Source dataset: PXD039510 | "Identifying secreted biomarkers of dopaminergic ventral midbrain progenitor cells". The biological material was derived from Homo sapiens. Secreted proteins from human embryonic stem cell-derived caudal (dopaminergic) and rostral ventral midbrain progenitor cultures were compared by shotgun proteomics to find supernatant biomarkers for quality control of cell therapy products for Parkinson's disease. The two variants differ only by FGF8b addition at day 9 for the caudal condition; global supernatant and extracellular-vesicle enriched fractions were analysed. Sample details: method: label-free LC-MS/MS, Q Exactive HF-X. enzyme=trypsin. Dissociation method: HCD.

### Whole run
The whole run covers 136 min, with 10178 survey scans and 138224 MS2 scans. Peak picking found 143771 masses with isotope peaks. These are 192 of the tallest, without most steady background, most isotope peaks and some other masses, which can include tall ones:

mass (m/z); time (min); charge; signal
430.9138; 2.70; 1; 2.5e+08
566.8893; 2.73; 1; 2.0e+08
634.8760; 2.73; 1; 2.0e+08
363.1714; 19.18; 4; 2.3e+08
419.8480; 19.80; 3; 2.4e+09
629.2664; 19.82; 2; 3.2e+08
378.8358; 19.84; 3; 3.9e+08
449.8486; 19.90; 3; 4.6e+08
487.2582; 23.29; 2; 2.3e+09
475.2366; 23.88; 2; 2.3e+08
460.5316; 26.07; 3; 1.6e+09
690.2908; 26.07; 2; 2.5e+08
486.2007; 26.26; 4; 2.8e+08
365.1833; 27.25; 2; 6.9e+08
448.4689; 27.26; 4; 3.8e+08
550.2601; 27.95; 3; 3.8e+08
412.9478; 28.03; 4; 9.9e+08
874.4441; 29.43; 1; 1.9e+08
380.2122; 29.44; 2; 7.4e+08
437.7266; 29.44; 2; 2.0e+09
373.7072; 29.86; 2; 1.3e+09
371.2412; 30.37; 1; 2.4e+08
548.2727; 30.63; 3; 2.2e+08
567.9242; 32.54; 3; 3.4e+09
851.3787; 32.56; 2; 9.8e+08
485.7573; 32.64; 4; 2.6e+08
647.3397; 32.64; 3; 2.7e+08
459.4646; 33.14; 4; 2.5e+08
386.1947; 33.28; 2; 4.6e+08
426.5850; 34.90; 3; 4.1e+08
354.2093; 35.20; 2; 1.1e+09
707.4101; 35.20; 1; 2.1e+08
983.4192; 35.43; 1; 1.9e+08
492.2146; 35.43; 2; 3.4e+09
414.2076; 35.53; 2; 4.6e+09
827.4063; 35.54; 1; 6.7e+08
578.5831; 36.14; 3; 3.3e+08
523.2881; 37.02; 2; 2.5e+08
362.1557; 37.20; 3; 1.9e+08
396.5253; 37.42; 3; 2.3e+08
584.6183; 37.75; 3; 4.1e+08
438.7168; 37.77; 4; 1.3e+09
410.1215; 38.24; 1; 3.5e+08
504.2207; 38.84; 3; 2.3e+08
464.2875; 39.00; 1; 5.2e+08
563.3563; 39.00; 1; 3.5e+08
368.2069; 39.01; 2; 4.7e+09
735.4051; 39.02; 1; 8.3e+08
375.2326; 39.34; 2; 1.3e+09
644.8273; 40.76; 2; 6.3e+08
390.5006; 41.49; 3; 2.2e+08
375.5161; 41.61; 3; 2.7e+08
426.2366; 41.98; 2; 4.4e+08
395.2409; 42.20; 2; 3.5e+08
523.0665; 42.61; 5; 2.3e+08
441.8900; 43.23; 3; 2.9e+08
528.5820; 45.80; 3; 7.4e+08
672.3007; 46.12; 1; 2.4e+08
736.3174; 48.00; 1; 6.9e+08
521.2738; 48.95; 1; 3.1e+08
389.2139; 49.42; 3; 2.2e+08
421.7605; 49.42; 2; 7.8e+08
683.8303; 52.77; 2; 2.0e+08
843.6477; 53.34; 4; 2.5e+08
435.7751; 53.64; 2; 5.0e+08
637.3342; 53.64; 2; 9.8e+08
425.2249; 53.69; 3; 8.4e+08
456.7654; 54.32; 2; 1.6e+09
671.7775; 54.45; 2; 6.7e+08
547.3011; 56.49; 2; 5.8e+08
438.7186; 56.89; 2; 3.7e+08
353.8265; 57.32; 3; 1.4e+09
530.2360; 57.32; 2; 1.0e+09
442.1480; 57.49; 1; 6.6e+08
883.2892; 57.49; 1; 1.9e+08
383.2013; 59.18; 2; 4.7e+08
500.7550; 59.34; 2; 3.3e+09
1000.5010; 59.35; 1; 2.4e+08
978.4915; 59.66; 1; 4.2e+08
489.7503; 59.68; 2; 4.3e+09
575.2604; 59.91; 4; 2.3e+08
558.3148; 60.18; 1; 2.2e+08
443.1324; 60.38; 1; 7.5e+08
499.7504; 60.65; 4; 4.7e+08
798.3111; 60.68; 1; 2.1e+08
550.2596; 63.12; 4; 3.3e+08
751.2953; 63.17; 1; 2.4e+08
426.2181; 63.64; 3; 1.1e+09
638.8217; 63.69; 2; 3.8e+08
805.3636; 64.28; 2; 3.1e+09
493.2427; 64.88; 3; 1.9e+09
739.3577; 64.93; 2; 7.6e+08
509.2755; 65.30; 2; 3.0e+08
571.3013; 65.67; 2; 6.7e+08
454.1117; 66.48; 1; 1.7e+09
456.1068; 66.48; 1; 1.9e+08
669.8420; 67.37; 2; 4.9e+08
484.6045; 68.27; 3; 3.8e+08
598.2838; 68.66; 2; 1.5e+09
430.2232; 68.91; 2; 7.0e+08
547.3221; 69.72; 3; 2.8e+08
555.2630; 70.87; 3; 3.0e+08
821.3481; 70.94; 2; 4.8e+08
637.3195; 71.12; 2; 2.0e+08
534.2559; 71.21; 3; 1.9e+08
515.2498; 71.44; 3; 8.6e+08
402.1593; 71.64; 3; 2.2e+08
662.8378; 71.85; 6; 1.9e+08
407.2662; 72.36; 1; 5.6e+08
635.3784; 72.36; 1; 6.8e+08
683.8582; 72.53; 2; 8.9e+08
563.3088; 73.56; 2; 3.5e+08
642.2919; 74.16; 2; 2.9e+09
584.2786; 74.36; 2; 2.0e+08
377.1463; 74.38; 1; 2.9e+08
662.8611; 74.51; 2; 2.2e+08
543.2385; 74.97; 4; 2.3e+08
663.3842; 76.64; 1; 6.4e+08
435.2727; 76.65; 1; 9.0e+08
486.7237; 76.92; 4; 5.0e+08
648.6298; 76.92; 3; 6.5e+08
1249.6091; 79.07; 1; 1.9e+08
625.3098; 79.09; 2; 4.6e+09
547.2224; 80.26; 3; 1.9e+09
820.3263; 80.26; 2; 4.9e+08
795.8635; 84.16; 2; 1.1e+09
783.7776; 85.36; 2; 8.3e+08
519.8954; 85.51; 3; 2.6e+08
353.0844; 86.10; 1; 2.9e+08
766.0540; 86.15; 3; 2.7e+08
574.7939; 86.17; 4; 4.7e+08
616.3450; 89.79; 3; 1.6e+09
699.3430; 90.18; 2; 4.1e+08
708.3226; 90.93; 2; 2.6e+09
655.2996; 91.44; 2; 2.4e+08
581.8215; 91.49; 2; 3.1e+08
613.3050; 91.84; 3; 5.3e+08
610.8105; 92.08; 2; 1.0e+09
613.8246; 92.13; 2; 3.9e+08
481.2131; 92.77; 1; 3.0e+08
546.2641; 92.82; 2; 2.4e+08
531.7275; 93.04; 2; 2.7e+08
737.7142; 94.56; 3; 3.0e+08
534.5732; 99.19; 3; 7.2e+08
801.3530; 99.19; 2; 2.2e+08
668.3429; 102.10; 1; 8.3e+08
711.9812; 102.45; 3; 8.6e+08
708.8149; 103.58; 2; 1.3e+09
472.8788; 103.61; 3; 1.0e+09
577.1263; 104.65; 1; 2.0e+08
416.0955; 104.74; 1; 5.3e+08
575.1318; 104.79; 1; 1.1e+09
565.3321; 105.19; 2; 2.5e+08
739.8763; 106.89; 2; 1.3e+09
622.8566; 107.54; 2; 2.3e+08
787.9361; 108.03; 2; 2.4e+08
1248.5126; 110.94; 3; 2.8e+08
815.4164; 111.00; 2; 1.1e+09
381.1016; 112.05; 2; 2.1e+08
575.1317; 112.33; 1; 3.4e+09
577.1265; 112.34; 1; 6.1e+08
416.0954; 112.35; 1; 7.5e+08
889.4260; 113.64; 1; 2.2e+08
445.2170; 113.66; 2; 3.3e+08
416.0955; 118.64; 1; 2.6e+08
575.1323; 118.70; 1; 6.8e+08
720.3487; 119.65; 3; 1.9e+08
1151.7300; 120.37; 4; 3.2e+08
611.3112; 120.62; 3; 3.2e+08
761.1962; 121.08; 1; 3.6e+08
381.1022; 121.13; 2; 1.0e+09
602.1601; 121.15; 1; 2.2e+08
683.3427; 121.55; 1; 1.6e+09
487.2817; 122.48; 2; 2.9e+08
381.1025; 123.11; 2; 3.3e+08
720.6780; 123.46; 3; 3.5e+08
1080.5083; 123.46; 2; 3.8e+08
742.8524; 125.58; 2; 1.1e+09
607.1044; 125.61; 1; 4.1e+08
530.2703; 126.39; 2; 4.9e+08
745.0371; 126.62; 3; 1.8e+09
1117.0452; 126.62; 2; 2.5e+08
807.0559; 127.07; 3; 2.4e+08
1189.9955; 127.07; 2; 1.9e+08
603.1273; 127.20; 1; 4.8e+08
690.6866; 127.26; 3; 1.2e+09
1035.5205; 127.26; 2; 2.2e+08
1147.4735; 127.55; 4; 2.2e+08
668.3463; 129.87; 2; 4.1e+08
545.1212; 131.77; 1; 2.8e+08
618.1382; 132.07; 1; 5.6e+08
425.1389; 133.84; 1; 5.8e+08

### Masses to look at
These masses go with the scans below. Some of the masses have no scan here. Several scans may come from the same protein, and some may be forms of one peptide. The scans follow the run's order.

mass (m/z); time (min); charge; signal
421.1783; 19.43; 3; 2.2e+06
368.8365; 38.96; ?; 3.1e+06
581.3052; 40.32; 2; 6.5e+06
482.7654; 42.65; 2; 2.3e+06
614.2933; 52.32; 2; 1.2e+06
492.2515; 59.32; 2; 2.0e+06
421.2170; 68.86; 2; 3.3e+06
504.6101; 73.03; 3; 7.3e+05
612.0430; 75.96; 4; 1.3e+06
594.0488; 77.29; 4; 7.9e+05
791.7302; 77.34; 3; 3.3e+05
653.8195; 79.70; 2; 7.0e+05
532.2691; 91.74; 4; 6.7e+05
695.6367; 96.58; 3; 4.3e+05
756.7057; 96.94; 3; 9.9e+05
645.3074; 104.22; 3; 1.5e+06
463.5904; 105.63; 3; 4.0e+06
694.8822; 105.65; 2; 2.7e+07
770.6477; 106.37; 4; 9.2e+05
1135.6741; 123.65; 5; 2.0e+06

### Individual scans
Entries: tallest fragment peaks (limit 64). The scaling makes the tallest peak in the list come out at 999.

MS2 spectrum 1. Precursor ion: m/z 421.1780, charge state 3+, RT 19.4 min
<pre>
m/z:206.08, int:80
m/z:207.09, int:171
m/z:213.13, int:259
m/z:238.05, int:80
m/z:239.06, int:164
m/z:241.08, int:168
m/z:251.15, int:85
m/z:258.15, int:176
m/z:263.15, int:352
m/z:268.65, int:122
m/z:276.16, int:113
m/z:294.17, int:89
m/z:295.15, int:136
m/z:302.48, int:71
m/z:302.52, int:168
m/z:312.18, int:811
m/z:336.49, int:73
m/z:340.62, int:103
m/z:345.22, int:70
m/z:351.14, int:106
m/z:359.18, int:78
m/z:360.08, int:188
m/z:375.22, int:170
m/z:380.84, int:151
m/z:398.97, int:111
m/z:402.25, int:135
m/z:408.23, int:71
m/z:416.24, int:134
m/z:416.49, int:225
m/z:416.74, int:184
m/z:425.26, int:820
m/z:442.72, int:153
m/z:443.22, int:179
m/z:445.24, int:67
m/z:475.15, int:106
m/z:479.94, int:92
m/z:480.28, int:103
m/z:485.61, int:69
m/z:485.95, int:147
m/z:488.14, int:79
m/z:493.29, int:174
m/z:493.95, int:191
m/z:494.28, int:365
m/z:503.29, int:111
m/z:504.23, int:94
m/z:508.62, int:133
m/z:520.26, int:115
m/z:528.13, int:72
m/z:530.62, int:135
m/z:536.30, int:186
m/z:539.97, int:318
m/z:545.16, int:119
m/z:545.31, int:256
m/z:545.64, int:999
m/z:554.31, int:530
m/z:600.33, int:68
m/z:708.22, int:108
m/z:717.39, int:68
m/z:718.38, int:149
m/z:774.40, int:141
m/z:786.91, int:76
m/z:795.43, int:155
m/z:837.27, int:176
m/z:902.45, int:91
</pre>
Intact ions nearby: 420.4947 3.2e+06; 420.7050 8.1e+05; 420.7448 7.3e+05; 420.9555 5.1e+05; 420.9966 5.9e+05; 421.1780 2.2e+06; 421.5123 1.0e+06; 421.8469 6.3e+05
Fragment ions: 312.18 is y2+ | 425.26 is y3+ | 213.13 is y3++ | 554.31 is y4+ | 359.18 is y5++ | 774.40 is y6+ | 902.45 is y7+ | 520.26 is y8++ | 360.08 is b2+ | 488.14 is b3+ | 545.16 is b4+ | 708.22 is b5+ | 837.27 is b6+ | 294.17 is y2-H2O+ | 295.15 is y2-NH3+ | 408.23 is y3-NH3+ | 536.30 is y4-H2O+ | 268.65 is y4-H2O++ | 442.72 is y7-H2O++ | 443.22 is y7-NH3++ | 528.13 is b4-NH3+
Proposed peptides:
#1 C(+119.00)HQGYELHR (90%)
Source protein: EGF-containing fibulin-like extracellular matrix protein 2 (EFEMP2, O95967)

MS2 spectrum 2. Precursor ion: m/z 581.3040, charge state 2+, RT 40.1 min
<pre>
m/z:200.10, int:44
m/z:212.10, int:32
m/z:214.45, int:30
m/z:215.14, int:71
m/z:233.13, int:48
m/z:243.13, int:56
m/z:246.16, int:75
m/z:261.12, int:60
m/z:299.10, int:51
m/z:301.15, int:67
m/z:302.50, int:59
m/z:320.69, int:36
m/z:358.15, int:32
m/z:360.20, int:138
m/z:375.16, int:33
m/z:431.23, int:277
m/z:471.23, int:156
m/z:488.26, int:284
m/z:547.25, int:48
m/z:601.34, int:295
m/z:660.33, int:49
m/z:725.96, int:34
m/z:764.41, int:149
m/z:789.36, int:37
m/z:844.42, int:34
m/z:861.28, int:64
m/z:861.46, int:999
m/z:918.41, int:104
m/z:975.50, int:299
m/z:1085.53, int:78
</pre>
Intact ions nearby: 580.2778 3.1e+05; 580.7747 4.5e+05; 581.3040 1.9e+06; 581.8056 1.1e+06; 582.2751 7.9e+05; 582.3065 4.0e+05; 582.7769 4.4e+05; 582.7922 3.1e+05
Fragment ions: 360.20 is y3+ | 488.26 is y4+ | 601.34 is y5+ | 764.41 is y6+ | 861.46 is y7+ | 431.23 is y7++ | 975.50 is y8+ | 301.15 is b3+ | 471.23 is y4-NH3+ | 233.13 is PY-CO internal | 261.12 is PY internal
Proposed peptides:
#1 SVNPYLQGQR (99%)
Source protein: Neuroendocrine protein 7B2 (SCG5, P05408)

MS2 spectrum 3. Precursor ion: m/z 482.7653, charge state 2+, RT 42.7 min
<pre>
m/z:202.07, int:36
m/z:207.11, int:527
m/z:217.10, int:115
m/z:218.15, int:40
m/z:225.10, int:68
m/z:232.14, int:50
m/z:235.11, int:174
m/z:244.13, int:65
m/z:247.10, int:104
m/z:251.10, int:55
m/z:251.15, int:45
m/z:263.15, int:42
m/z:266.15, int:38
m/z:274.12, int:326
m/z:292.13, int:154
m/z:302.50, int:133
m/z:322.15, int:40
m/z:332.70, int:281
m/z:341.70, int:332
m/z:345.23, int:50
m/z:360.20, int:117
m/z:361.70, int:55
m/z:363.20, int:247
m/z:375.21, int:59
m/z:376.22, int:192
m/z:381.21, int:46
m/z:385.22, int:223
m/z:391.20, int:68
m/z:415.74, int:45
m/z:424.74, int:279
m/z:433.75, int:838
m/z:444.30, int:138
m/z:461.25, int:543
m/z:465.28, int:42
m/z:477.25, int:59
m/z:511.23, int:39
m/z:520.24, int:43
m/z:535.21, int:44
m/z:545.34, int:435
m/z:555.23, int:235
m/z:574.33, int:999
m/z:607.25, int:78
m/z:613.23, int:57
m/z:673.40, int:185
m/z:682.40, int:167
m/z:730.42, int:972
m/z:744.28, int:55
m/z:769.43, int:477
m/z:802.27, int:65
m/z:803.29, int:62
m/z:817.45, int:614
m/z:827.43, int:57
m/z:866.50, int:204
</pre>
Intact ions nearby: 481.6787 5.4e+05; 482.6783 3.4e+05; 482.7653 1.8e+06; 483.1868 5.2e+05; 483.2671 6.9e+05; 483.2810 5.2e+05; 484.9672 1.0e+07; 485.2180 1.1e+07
Fragment ions: 232.14 is y2+ | 360.20 is y3+ | 461.25 is y4+ | 574.33 is y5+ | 673.40 is y6+ | 730.42 is y7+ | 817.45 is y8+ | 235.11 is b2+ | 292.13 is b3+ | 391.20 is b4+ | 217.10 is b2-H2O+ | 274.12 is b3-H2O+ | 207.11 is a2+ | 363.20 is a4+ | 244.13 is SGV internal
Proposed peptides:
#1 FSGVITQGR (99%)
Source protein: Probable carboxypeptidase X1 (CPXM1, Q96SM3)

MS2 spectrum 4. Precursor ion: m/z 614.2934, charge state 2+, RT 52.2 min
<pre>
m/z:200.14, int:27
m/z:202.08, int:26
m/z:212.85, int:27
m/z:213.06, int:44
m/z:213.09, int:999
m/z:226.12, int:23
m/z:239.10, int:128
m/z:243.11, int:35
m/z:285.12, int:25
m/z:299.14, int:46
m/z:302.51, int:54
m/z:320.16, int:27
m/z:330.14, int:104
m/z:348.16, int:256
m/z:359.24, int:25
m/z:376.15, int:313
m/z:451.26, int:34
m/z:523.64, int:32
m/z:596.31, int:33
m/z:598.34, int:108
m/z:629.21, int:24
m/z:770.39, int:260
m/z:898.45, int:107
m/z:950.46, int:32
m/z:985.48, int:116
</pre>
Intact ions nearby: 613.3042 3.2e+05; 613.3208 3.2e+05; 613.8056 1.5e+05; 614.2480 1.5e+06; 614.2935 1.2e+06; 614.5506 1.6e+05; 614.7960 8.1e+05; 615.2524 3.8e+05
Fragment ions: 451.26 is y3+ | 598.34 is y4+ | 770.39 is y6+ | 898.45 is y7+ | 985.48 is y8+ | 243.11 is b3+ | 330.14 is b4+
Proposed peptides:
#1 AGNSQGDFYIR (99%)
Source protein: EGF-containing fibulin-like extracellular matrix protein 2 (EFEMP2, O95967)

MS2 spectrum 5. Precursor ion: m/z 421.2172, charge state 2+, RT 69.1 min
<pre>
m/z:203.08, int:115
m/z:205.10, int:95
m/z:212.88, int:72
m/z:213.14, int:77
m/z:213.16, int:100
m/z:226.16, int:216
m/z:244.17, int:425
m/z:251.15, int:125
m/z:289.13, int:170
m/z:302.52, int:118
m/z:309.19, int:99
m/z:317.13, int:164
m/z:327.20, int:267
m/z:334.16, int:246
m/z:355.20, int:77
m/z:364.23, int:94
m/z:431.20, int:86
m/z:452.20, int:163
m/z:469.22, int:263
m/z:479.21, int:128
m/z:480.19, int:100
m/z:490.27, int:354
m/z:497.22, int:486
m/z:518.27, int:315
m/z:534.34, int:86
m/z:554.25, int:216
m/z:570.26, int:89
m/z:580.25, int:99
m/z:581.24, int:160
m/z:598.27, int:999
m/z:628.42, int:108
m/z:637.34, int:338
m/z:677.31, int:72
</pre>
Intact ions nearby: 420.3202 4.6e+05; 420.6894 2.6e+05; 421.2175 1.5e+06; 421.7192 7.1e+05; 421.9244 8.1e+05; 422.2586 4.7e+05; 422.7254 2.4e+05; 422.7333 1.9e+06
Fragment ions: 244.17 is y2+ | 327.20 is y3+ | 490.27 is y4+ | 637.34 is y5+ | 205.10 is b2+ | 598.27 is b5+ | 226.16 is y2-H2O+ | 309.19 is y3-H2O+ | 334.16 is b3-H2O+ | 497.22 is b4-H2O+ | 580.25 is b5-H2O+ | 677.31 is b6-H2O+
Proposed peptides:
#1 GFFYT(-18.01)PK (90%)
Source protein: Insulin, isoform 2 (INS-IGF2, F8WCM5) (or a close relative)

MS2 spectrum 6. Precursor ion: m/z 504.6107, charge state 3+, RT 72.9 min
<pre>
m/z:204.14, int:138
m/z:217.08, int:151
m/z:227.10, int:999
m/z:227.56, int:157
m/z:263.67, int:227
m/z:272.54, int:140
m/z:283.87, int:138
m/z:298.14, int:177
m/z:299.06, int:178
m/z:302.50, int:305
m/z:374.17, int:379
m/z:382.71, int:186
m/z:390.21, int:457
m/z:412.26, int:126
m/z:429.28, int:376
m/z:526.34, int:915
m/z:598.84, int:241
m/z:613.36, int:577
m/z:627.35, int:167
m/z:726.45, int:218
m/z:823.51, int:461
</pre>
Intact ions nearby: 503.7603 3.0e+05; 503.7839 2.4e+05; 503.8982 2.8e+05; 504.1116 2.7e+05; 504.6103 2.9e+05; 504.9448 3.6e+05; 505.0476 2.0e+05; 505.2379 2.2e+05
Fragment ions: 429.28 is y3+ | 526.34 is y4+ | 263.67 is y4++ | 613.36 is y5+ | 726.45 is y6+ | 823.51 is y7+ | 412.26 is y7++ | 598.84 is y10++ | 217.08 is b2+ | 298.14 is b3-H2O+ | 227.10 is PE internal | 374.17 is PEF internal
Proposed peptides:
#1 ESVPEFPLSPPK(+57.02)K (50%)
#2 ESVPEFPLSPPKK(+57.02) (20%)
Too few site-determining ions to place the modification firmly.
Source protein: Stathmin (STMN1, P16949), if the peptide is right

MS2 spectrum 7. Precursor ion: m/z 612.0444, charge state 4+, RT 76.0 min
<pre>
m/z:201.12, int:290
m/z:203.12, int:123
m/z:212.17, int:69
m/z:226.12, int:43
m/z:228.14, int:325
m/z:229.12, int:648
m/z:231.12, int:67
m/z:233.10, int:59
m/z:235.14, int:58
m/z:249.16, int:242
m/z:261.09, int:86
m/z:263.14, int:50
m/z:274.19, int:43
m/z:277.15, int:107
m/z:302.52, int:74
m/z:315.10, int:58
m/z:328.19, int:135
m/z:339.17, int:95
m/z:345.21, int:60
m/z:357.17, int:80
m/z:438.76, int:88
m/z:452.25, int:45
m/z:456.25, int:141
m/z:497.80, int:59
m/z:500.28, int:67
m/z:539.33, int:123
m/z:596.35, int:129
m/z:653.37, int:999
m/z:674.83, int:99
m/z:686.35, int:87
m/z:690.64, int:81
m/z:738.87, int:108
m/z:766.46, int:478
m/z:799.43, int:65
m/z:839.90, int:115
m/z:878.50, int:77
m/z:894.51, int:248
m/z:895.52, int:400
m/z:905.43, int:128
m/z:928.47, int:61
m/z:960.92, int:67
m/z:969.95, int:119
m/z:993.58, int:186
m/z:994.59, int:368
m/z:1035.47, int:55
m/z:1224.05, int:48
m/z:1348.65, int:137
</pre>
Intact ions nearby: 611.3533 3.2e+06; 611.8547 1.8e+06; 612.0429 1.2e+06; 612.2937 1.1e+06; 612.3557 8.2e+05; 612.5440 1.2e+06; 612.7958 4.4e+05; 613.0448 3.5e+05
Fragment ions: 274.19 is y2+ | 500.28 is y4+ | 686.35 is y6+ | 799.43 is y7+ | 928.47 is y8+ | 1348.65 is y12+ | 674.83 is y12++ | 738.87 is y13++ | 839.90 is y15++ | 905.43 is y16++ | 969.95 is y17++ | 1035.47 is y18++ | 690.64 is y18+++ | 277.15 is b2+ | 249.16 is a2+
Proposed peptides:
#1 LYVMEMSDKPGEHELGEPEVR (99%)
Source protein: Probable carboxypeptidase X1 (CPXM1, Q96SM3)
Likely co-fragmented peptide: VEVQIGGPGPLR [z=2] - 229.12 is b2+ | 328.19 is b3+ | 456.25 is b4+ | 539.33 is y5+ | 596.35 is y6+ | 653.37 is y7+ | 766.46 is y8+ | 894.51 is y9+ | 993.58 is y10+

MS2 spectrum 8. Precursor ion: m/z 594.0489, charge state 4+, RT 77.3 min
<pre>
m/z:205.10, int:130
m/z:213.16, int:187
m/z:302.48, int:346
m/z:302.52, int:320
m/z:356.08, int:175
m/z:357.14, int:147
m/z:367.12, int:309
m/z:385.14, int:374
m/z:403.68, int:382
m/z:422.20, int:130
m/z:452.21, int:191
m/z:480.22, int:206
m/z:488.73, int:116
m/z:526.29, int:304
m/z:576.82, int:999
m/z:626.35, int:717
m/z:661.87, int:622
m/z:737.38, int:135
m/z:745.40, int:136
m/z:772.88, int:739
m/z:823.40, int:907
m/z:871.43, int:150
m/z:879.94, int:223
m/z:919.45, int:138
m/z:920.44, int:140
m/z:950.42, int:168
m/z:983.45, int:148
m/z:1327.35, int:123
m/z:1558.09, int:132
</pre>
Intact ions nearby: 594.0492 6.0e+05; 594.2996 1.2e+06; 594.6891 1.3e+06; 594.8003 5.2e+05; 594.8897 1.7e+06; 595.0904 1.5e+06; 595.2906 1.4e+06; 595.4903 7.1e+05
Fragment ions: 526.29 is y9++ | 576.82 is y10++ | 626.35 is y11++ | 661.87 is y12++ | 772.88 is y13++ | 823.40 is y14++ | 879.94 is y15++ | 871.43 is y15-NH3++ | 385.14 is b4-H2O+ | 213.16 is LV internal
Proposed peptides:
#1 EGDTLVLTC(+119.00)AVTGNPRPNQIR (40%)
Source protein: Cell adhesion molecule 4 (CADM4, Q8NFZ8), if the peptide is right

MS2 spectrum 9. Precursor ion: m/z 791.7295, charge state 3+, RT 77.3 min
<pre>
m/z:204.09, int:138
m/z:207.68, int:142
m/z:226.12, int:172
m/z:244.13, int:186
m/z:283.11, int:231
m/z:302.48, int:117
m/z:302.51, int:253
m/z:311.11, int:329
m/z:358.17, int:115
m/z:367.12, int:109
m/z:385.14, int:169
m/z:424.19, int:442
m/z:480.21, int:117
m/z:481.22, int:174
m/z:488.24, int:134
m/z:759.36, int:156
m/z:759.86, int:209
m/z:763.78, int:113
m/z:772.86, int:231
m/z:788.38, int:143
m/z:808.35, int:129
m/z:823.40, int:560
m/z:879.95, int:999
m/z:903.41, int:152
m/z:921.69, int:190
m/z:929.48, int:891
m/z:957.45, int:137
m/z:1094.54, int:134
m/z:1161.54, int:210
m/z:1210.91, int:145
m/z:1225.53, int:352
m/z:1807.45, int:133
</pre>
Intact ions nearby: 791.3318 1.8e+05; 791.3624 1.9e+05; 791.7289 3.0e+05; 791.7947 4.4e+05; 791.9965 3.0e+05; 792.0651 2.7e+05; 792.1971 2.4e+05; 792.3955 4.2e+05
Fragment ions: 772.86 is y13++ | 823.40 is y14++ | 879.95 is y15++ | 929.48 is y16++ | 385.14 is b4-H2O+
Proposed peptides:
#1 EGDTLVLTC(+119.00)AVTGNPRPNQIR (30%)
Source protein: Cell adhesion molecule 4 (CADM4, Q8NFZ8), if the peptide is right

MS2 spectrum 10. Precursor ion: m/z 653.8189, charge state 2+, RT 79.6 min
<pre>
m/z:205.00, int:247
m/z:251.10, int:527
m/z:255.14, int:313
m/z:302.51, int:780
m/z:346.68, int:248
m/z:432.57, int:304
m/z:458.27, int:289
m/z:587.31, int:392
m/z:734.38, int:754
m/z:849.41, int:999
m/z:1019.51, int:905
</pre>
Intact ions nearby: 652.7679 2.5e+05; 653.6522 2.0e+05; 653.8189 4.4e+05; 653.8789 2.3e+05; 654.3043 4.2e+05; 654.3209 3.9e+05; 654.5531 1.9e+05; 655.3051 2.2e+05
Fragment ions: 458.27 is y4+ | 587.31 is y5+ | 734.38 is y6+ | 849.41 is y7+ | 1019.51 is y9+ | 255.14 is y2-NH3+
Proposed peptides:
#1 SAEGLDFEVSPR (90%)
Source protein: Protocadherin-16 (DCHS1, Q96JQ0)

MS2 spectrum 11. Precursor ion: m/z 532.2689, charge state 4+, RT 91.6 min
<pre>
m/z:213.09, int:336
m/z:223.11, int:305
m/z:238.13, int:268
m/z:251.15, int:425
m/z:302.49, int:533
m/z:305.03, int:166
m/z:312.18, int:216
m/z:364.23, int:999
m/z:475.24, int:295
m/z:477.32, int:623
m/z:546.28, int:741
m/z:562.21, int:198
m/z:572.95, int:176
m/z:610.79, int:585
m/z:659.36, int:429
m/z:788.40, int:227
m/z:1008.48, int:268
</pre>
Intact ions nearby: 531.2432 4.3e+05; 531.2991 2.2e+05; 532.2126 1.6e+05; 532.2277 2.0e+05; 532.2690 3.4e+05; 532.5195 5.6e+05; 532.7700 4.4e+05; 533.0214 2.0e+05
Fragment ions: 312.18 is y2+ | 475.24 is y3+ | 238.13 is y3++ | 546.28 is y4+ | 659.36 is y5+ | 788.40 is y6+ | 1008.48 is y8+ | 610.79 is y10++ | 251.15 is b2+ | 364.23 is b3+ | 477.32 is b4+ | 213.09 is PD internal | 562.21 is PDGYE internal
Proposed peptides:
#1 IHLLPSMNPDGYEIAYHR (99%)
Source protein: Probable carboxypeptidase X1 (CPXM1, Q96SM3)

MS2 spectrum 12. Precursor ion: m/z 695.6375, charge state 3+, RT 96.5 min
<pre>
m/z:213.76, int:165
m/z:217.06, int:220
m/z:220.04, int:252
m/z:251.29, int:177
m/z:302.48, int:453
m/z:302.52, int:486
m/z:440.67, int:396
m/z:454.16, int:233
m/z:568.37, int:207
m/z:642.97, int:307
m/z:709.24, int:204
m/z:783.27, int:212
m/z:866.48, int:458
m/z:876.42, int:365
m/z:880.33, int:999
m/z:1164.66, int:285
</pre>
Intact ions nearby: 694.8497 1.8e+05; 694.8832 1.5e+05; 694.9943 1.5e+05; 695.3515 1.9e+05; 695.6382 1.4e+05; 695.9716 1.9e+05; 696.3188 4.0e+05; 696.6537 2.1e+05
Fragment ions: 454.16 is y3+ | 783.27 is y6+ | 880.33 is y7+ | 440.67 is y7++
Proposed peptides:
#1 LDQEDALLGSYPVDDGC(+119.00)R (40%)
Source protein: Tubulin-folding cofactor B (TBCB, Q99426), if the peptide is right

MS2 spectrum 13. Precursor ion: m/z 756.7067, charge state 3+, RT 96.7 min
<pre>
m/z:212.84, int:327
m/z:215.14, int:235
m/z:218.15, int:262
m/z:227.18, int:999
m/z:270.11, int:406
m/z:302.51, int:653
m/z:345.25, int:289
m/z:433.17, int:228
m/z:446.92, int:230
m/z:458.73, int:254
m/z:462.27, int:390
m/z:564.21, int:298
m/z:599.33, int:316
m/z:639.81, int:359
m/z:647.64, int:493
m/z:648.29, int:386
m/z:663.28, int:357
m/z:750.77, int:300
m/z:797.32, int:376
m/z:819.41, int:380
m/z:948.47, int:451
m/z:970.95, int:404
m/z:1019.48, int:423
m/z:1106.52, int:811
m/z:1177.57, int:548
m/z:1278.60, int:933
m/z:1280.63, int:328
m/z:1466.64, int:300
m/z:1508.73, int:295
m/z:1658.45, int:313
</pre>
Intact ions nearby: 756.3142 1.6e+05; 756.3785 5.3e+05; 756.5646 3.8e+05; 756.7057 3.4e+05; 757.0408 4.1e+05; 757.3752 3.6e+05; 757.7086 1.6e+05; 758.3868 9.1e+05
Fragment ions: 462.27 is y4+ | 599.33 is y5+ | 819.41 is y7+ | 948.47 is y8+ | 1019.48 is y9+ | 1106.52 is y10+ | 1177.57 is y11+ | 1278.60 is y12+ | 639.81 is y12++ | 1508.73 is y14+ | 970.95 is y18++ | 647.64 is y18+++ | 227.18 is b2+ | 215.14 is LT internal | 270.11 is PGD internal | 433.17 is PGDY internal | 564.21 is PGDYM internal | 663.28 is PGDYMV internal
Proposed peptides:
#1 LLTPGDYMVTASAEGYHSVTR (99%)
Source protein: Probable carboxypeptidase X1 (CPXM1, Q96SM3)

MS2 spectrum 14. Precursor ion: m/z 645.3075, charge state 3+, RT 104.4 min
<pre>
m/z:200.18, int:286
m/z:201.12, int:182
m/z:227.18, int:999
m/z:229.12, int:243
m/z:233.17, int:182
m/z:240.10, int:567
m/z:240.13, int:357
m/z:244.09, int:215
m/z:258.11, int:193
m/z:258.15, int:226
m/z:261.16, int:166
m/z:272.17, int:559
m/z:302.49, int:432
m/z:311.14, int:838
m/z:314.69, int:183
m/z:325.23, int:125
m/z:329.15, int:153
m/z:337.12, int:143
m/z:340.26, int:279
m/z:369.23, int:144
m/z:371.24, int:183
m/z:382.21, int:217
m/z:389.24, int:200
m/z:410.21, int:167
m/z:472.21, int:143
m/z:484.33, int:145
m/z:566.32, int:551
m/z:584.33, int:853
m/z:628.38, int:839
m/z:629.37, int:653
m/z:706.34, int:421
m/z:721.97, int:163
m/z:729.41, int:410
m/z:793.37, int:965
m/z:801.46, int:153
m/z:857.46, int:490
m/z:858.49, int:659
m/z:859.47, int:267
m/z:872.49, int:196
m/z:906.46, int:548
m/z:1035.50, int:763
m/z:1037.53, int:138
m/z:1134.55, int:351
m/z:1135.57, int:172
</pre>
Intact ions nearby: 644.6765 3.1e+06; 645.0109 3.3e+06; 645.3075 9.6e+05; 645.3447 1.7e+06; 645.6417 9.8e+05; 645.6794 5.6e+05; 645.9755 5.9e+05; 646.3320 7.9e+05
Fragment ions: 272.17 is y2+ | 371.24 is y3+ | 484.33 is y4+ | 706.34 is y5+ | 793.37 is y6+ | 906.46 is y7+ | 1035.50 is y8+ | 1134.55 is y9+ | 258.11 is b2+ | 329.15 is b3+ | 240.10 is b2-H2O+ | 311.14 is b3-H2O+ | 410.21 is b4-H2O+ | 244.09 is EGG internal
Proposed peptides:
#1 EQAVEGGEVELSC(+119.00)LVPR (90%)
Source protein: Cell adhesion molecule 4 (CADM4, Q8NFZ8)

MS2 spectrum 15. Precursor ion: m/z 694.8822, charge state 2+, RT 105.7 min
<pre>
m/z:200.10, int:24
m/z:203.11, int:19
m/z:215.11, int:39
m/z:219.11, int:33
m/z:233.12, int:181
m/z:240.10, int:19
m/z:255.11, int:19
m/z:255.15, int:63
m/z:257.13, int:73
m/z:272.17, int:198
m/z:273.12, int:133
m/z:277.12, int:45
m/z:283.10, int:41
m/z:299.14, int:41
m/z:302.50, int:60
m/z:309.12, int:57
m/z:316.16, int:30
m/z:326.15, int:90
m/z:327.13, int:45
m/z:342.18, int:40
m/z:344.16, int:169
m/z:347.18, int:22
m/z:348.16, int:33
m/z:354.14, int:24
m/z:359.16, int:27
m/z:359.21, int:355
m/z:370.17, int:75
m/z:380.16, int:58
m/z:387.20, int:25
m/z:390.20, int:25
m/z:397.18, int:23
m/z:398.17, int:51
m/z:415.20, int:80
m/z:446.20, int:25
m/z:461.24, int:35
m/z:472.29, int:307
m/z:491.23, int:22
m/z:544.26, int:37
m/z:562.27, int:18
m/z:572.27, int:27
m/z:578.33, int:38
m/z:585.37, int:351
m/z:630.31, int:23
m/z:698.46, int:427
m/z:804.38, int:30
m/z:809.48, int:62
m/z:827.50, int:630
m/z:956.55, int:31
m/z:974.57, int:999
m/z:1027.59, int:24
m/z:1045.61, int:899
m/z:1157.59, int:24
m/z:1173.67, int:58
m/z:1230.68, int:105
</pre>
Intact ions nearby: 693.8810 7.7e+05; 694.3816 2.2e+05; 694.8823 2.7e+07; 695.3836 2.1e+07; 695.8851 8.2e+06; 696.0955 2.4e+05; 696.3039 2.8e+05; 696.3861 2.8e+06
Fragment ions: 272.17 is y2+ | 359.21 is y3+ | 472.29 is y4+ | 585.37 is y5+ | 698.46 is y6+ | 827.50 is y7+ | 974.57 is y8+ | 1045.61 is y9+ | 1173.67 is y10+ | 1230.68 is y11+ | 344.16 is b4+ | 415.20 is b5+ | 562.27 is b6+ | 804.38 is b8+ | 255.15 is y2-NH3+ | 342.18 is y3-NH3+ | 809.48 is y7-H2O+ | 956.55 is y8-H2O+ | 1027.59 is y9-H2O+ | 578.33 is y10-H2O++ | 326.15 is b4-H2O+ | 327.13 is b4-NH3+ | 397.18 is b5-H2O+ | 398.17 is b5-NH3+ | 544.26 is b6-H2O+ | 316.16 is a4+ | 387.20 is a5+ | 200.10 is QA internal | 219.11 is AF internal | 255.11 is SGQ-H2O internal | 257.13 is GQA internal | 273.12 is SGQ internal | 277.12 is FE internal | 348.16 is AFE internal | 390.20 is FEL internal | 461.24 is AFEL internal
Proposed peptides:
#1 ASGQAFELILSPR (99%)
Source protein: Stathmin (STMN1, P16949)

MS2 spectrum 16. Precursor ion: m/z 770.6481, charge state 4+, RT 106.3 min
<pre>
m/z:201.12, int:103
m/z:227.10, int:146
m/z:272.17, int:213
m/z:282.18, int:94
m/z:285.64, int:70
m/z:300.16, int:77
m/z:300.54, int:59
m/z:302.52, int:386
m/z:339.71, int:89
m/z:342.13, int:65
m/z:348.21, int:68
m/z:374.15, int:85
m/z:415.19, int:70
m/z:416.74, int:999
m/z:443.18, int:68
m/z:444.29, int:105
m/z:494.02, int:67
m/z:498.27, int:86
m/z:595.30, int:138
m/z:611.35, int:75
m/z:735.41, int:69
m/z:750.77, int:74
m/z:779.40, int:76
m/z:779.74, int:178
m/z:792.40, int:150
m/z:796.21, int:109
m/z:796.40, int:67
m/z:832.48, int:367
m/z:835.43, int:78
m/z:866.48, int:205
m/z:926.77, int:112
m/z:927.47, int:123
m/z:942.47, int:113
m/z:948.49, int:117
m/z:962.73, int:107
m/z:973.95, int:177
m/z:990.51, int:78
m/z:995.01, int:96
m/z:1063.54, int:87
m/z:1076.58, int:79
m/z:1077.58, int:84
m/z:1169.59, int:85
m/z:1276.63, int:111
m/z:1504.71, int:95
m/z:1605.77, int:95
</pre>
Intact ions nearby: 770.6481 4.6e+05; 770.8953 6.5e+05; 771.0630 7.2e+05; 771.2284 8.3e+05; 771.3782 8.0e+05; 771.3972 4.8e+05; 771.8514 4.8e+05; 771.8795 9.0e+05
Fragment ions: 444.29 is y4+ | 339.71 is y6++ | 735.41 is y7+ | 832.48 is y8+ | 416.74 is y8++ | 779.40 is y23+++ | 1276.63 is y25++ | 201.12 is b2+ | 282.18 is b3-H2O+ | 300.16 is VEA internal | 342.13 is PED internal | 443.18 is PEDT internal | 779.74 is y23+++ isotope
Proposed peptides:
#1 VTVPEDTPVGAELLHVEASDADPGPHGLVR isolated at M+2 (60%)
Source protein: Protocadherin-16 (DCHS1, Q96JQ0), if the peptide is right

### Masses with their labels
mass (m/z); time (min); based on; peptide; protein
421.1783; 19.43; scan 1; C(+119.00)HQGYELHR; EFEMP2
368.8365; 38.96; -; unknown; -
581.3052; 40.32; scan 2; SVNPYLQGQR; SCG5
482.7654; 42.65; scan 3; FSGVITQGR; CPXM1
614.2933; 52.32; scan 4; AGNSQGDFYIR; EFEMP2
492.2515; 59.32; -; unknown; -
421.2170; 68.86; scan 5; GFFYT(-18.01)PK; INS-IGF2 (or a close relative)
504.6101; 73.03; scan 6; ESVPEFPLSPPK(+57.02)K (uncertain); STMN1, if the peptide is right
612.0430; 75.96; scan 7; LYVMEMSDKPGEHELGEPEVR; CPXM1
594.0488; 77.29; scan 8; EGDTLVLTC(+119.00)AVTGNPRPNQIR (only a guess); CADM4, if the peptide is right
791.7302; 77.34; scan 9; EGDTLVLTC(+119.00)AVTGNPRPNQIR (only a guess); CADM4, if the peptide is right
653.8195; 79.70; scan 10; SAEGLDFEVSPR; DCHS1
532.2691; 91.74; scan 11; IHLLPSMNPDGYEIAYHR; CPXM1
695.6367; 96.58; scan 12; LDQEDALLGSYPVDDGC(+119.00)R (only a guess); TBCB, if the peptide is right
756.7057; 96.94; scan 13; LLTPGDYMVTASAEGYHSVTR; CPXM1
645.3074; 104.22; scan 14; EQAVEGGEVELSC(+119.00)LVPR; CADM4
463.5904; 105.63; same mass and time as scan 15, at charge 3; ASGQAFELILSPR; STMN1
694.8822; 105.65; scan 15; ASGQAFELILSPR; STMN1
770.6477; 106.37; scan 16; VTVPEDTPVGAELLHVEASDADPGPHGLVR isolated at M+2 (uncertain); DCHS1, if the peptide is right
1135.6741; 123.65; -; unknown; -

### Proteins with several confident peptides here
- Scans 1 and 4: 2 peptides of EGF-containing fibulin-like extracellular matrix protein 2 (EFEMP2, O95967). These scans cover residues 228-236 and 380-390 of its 443 residues.
- Scans 3, 7, 11 and 13: 4 peptides of Probable carboxypeptidase X1 (CPXM1, Q96SM3). These scans cover residues 184-192, 334-354, 397-414 and 663-683 of its 734 residues.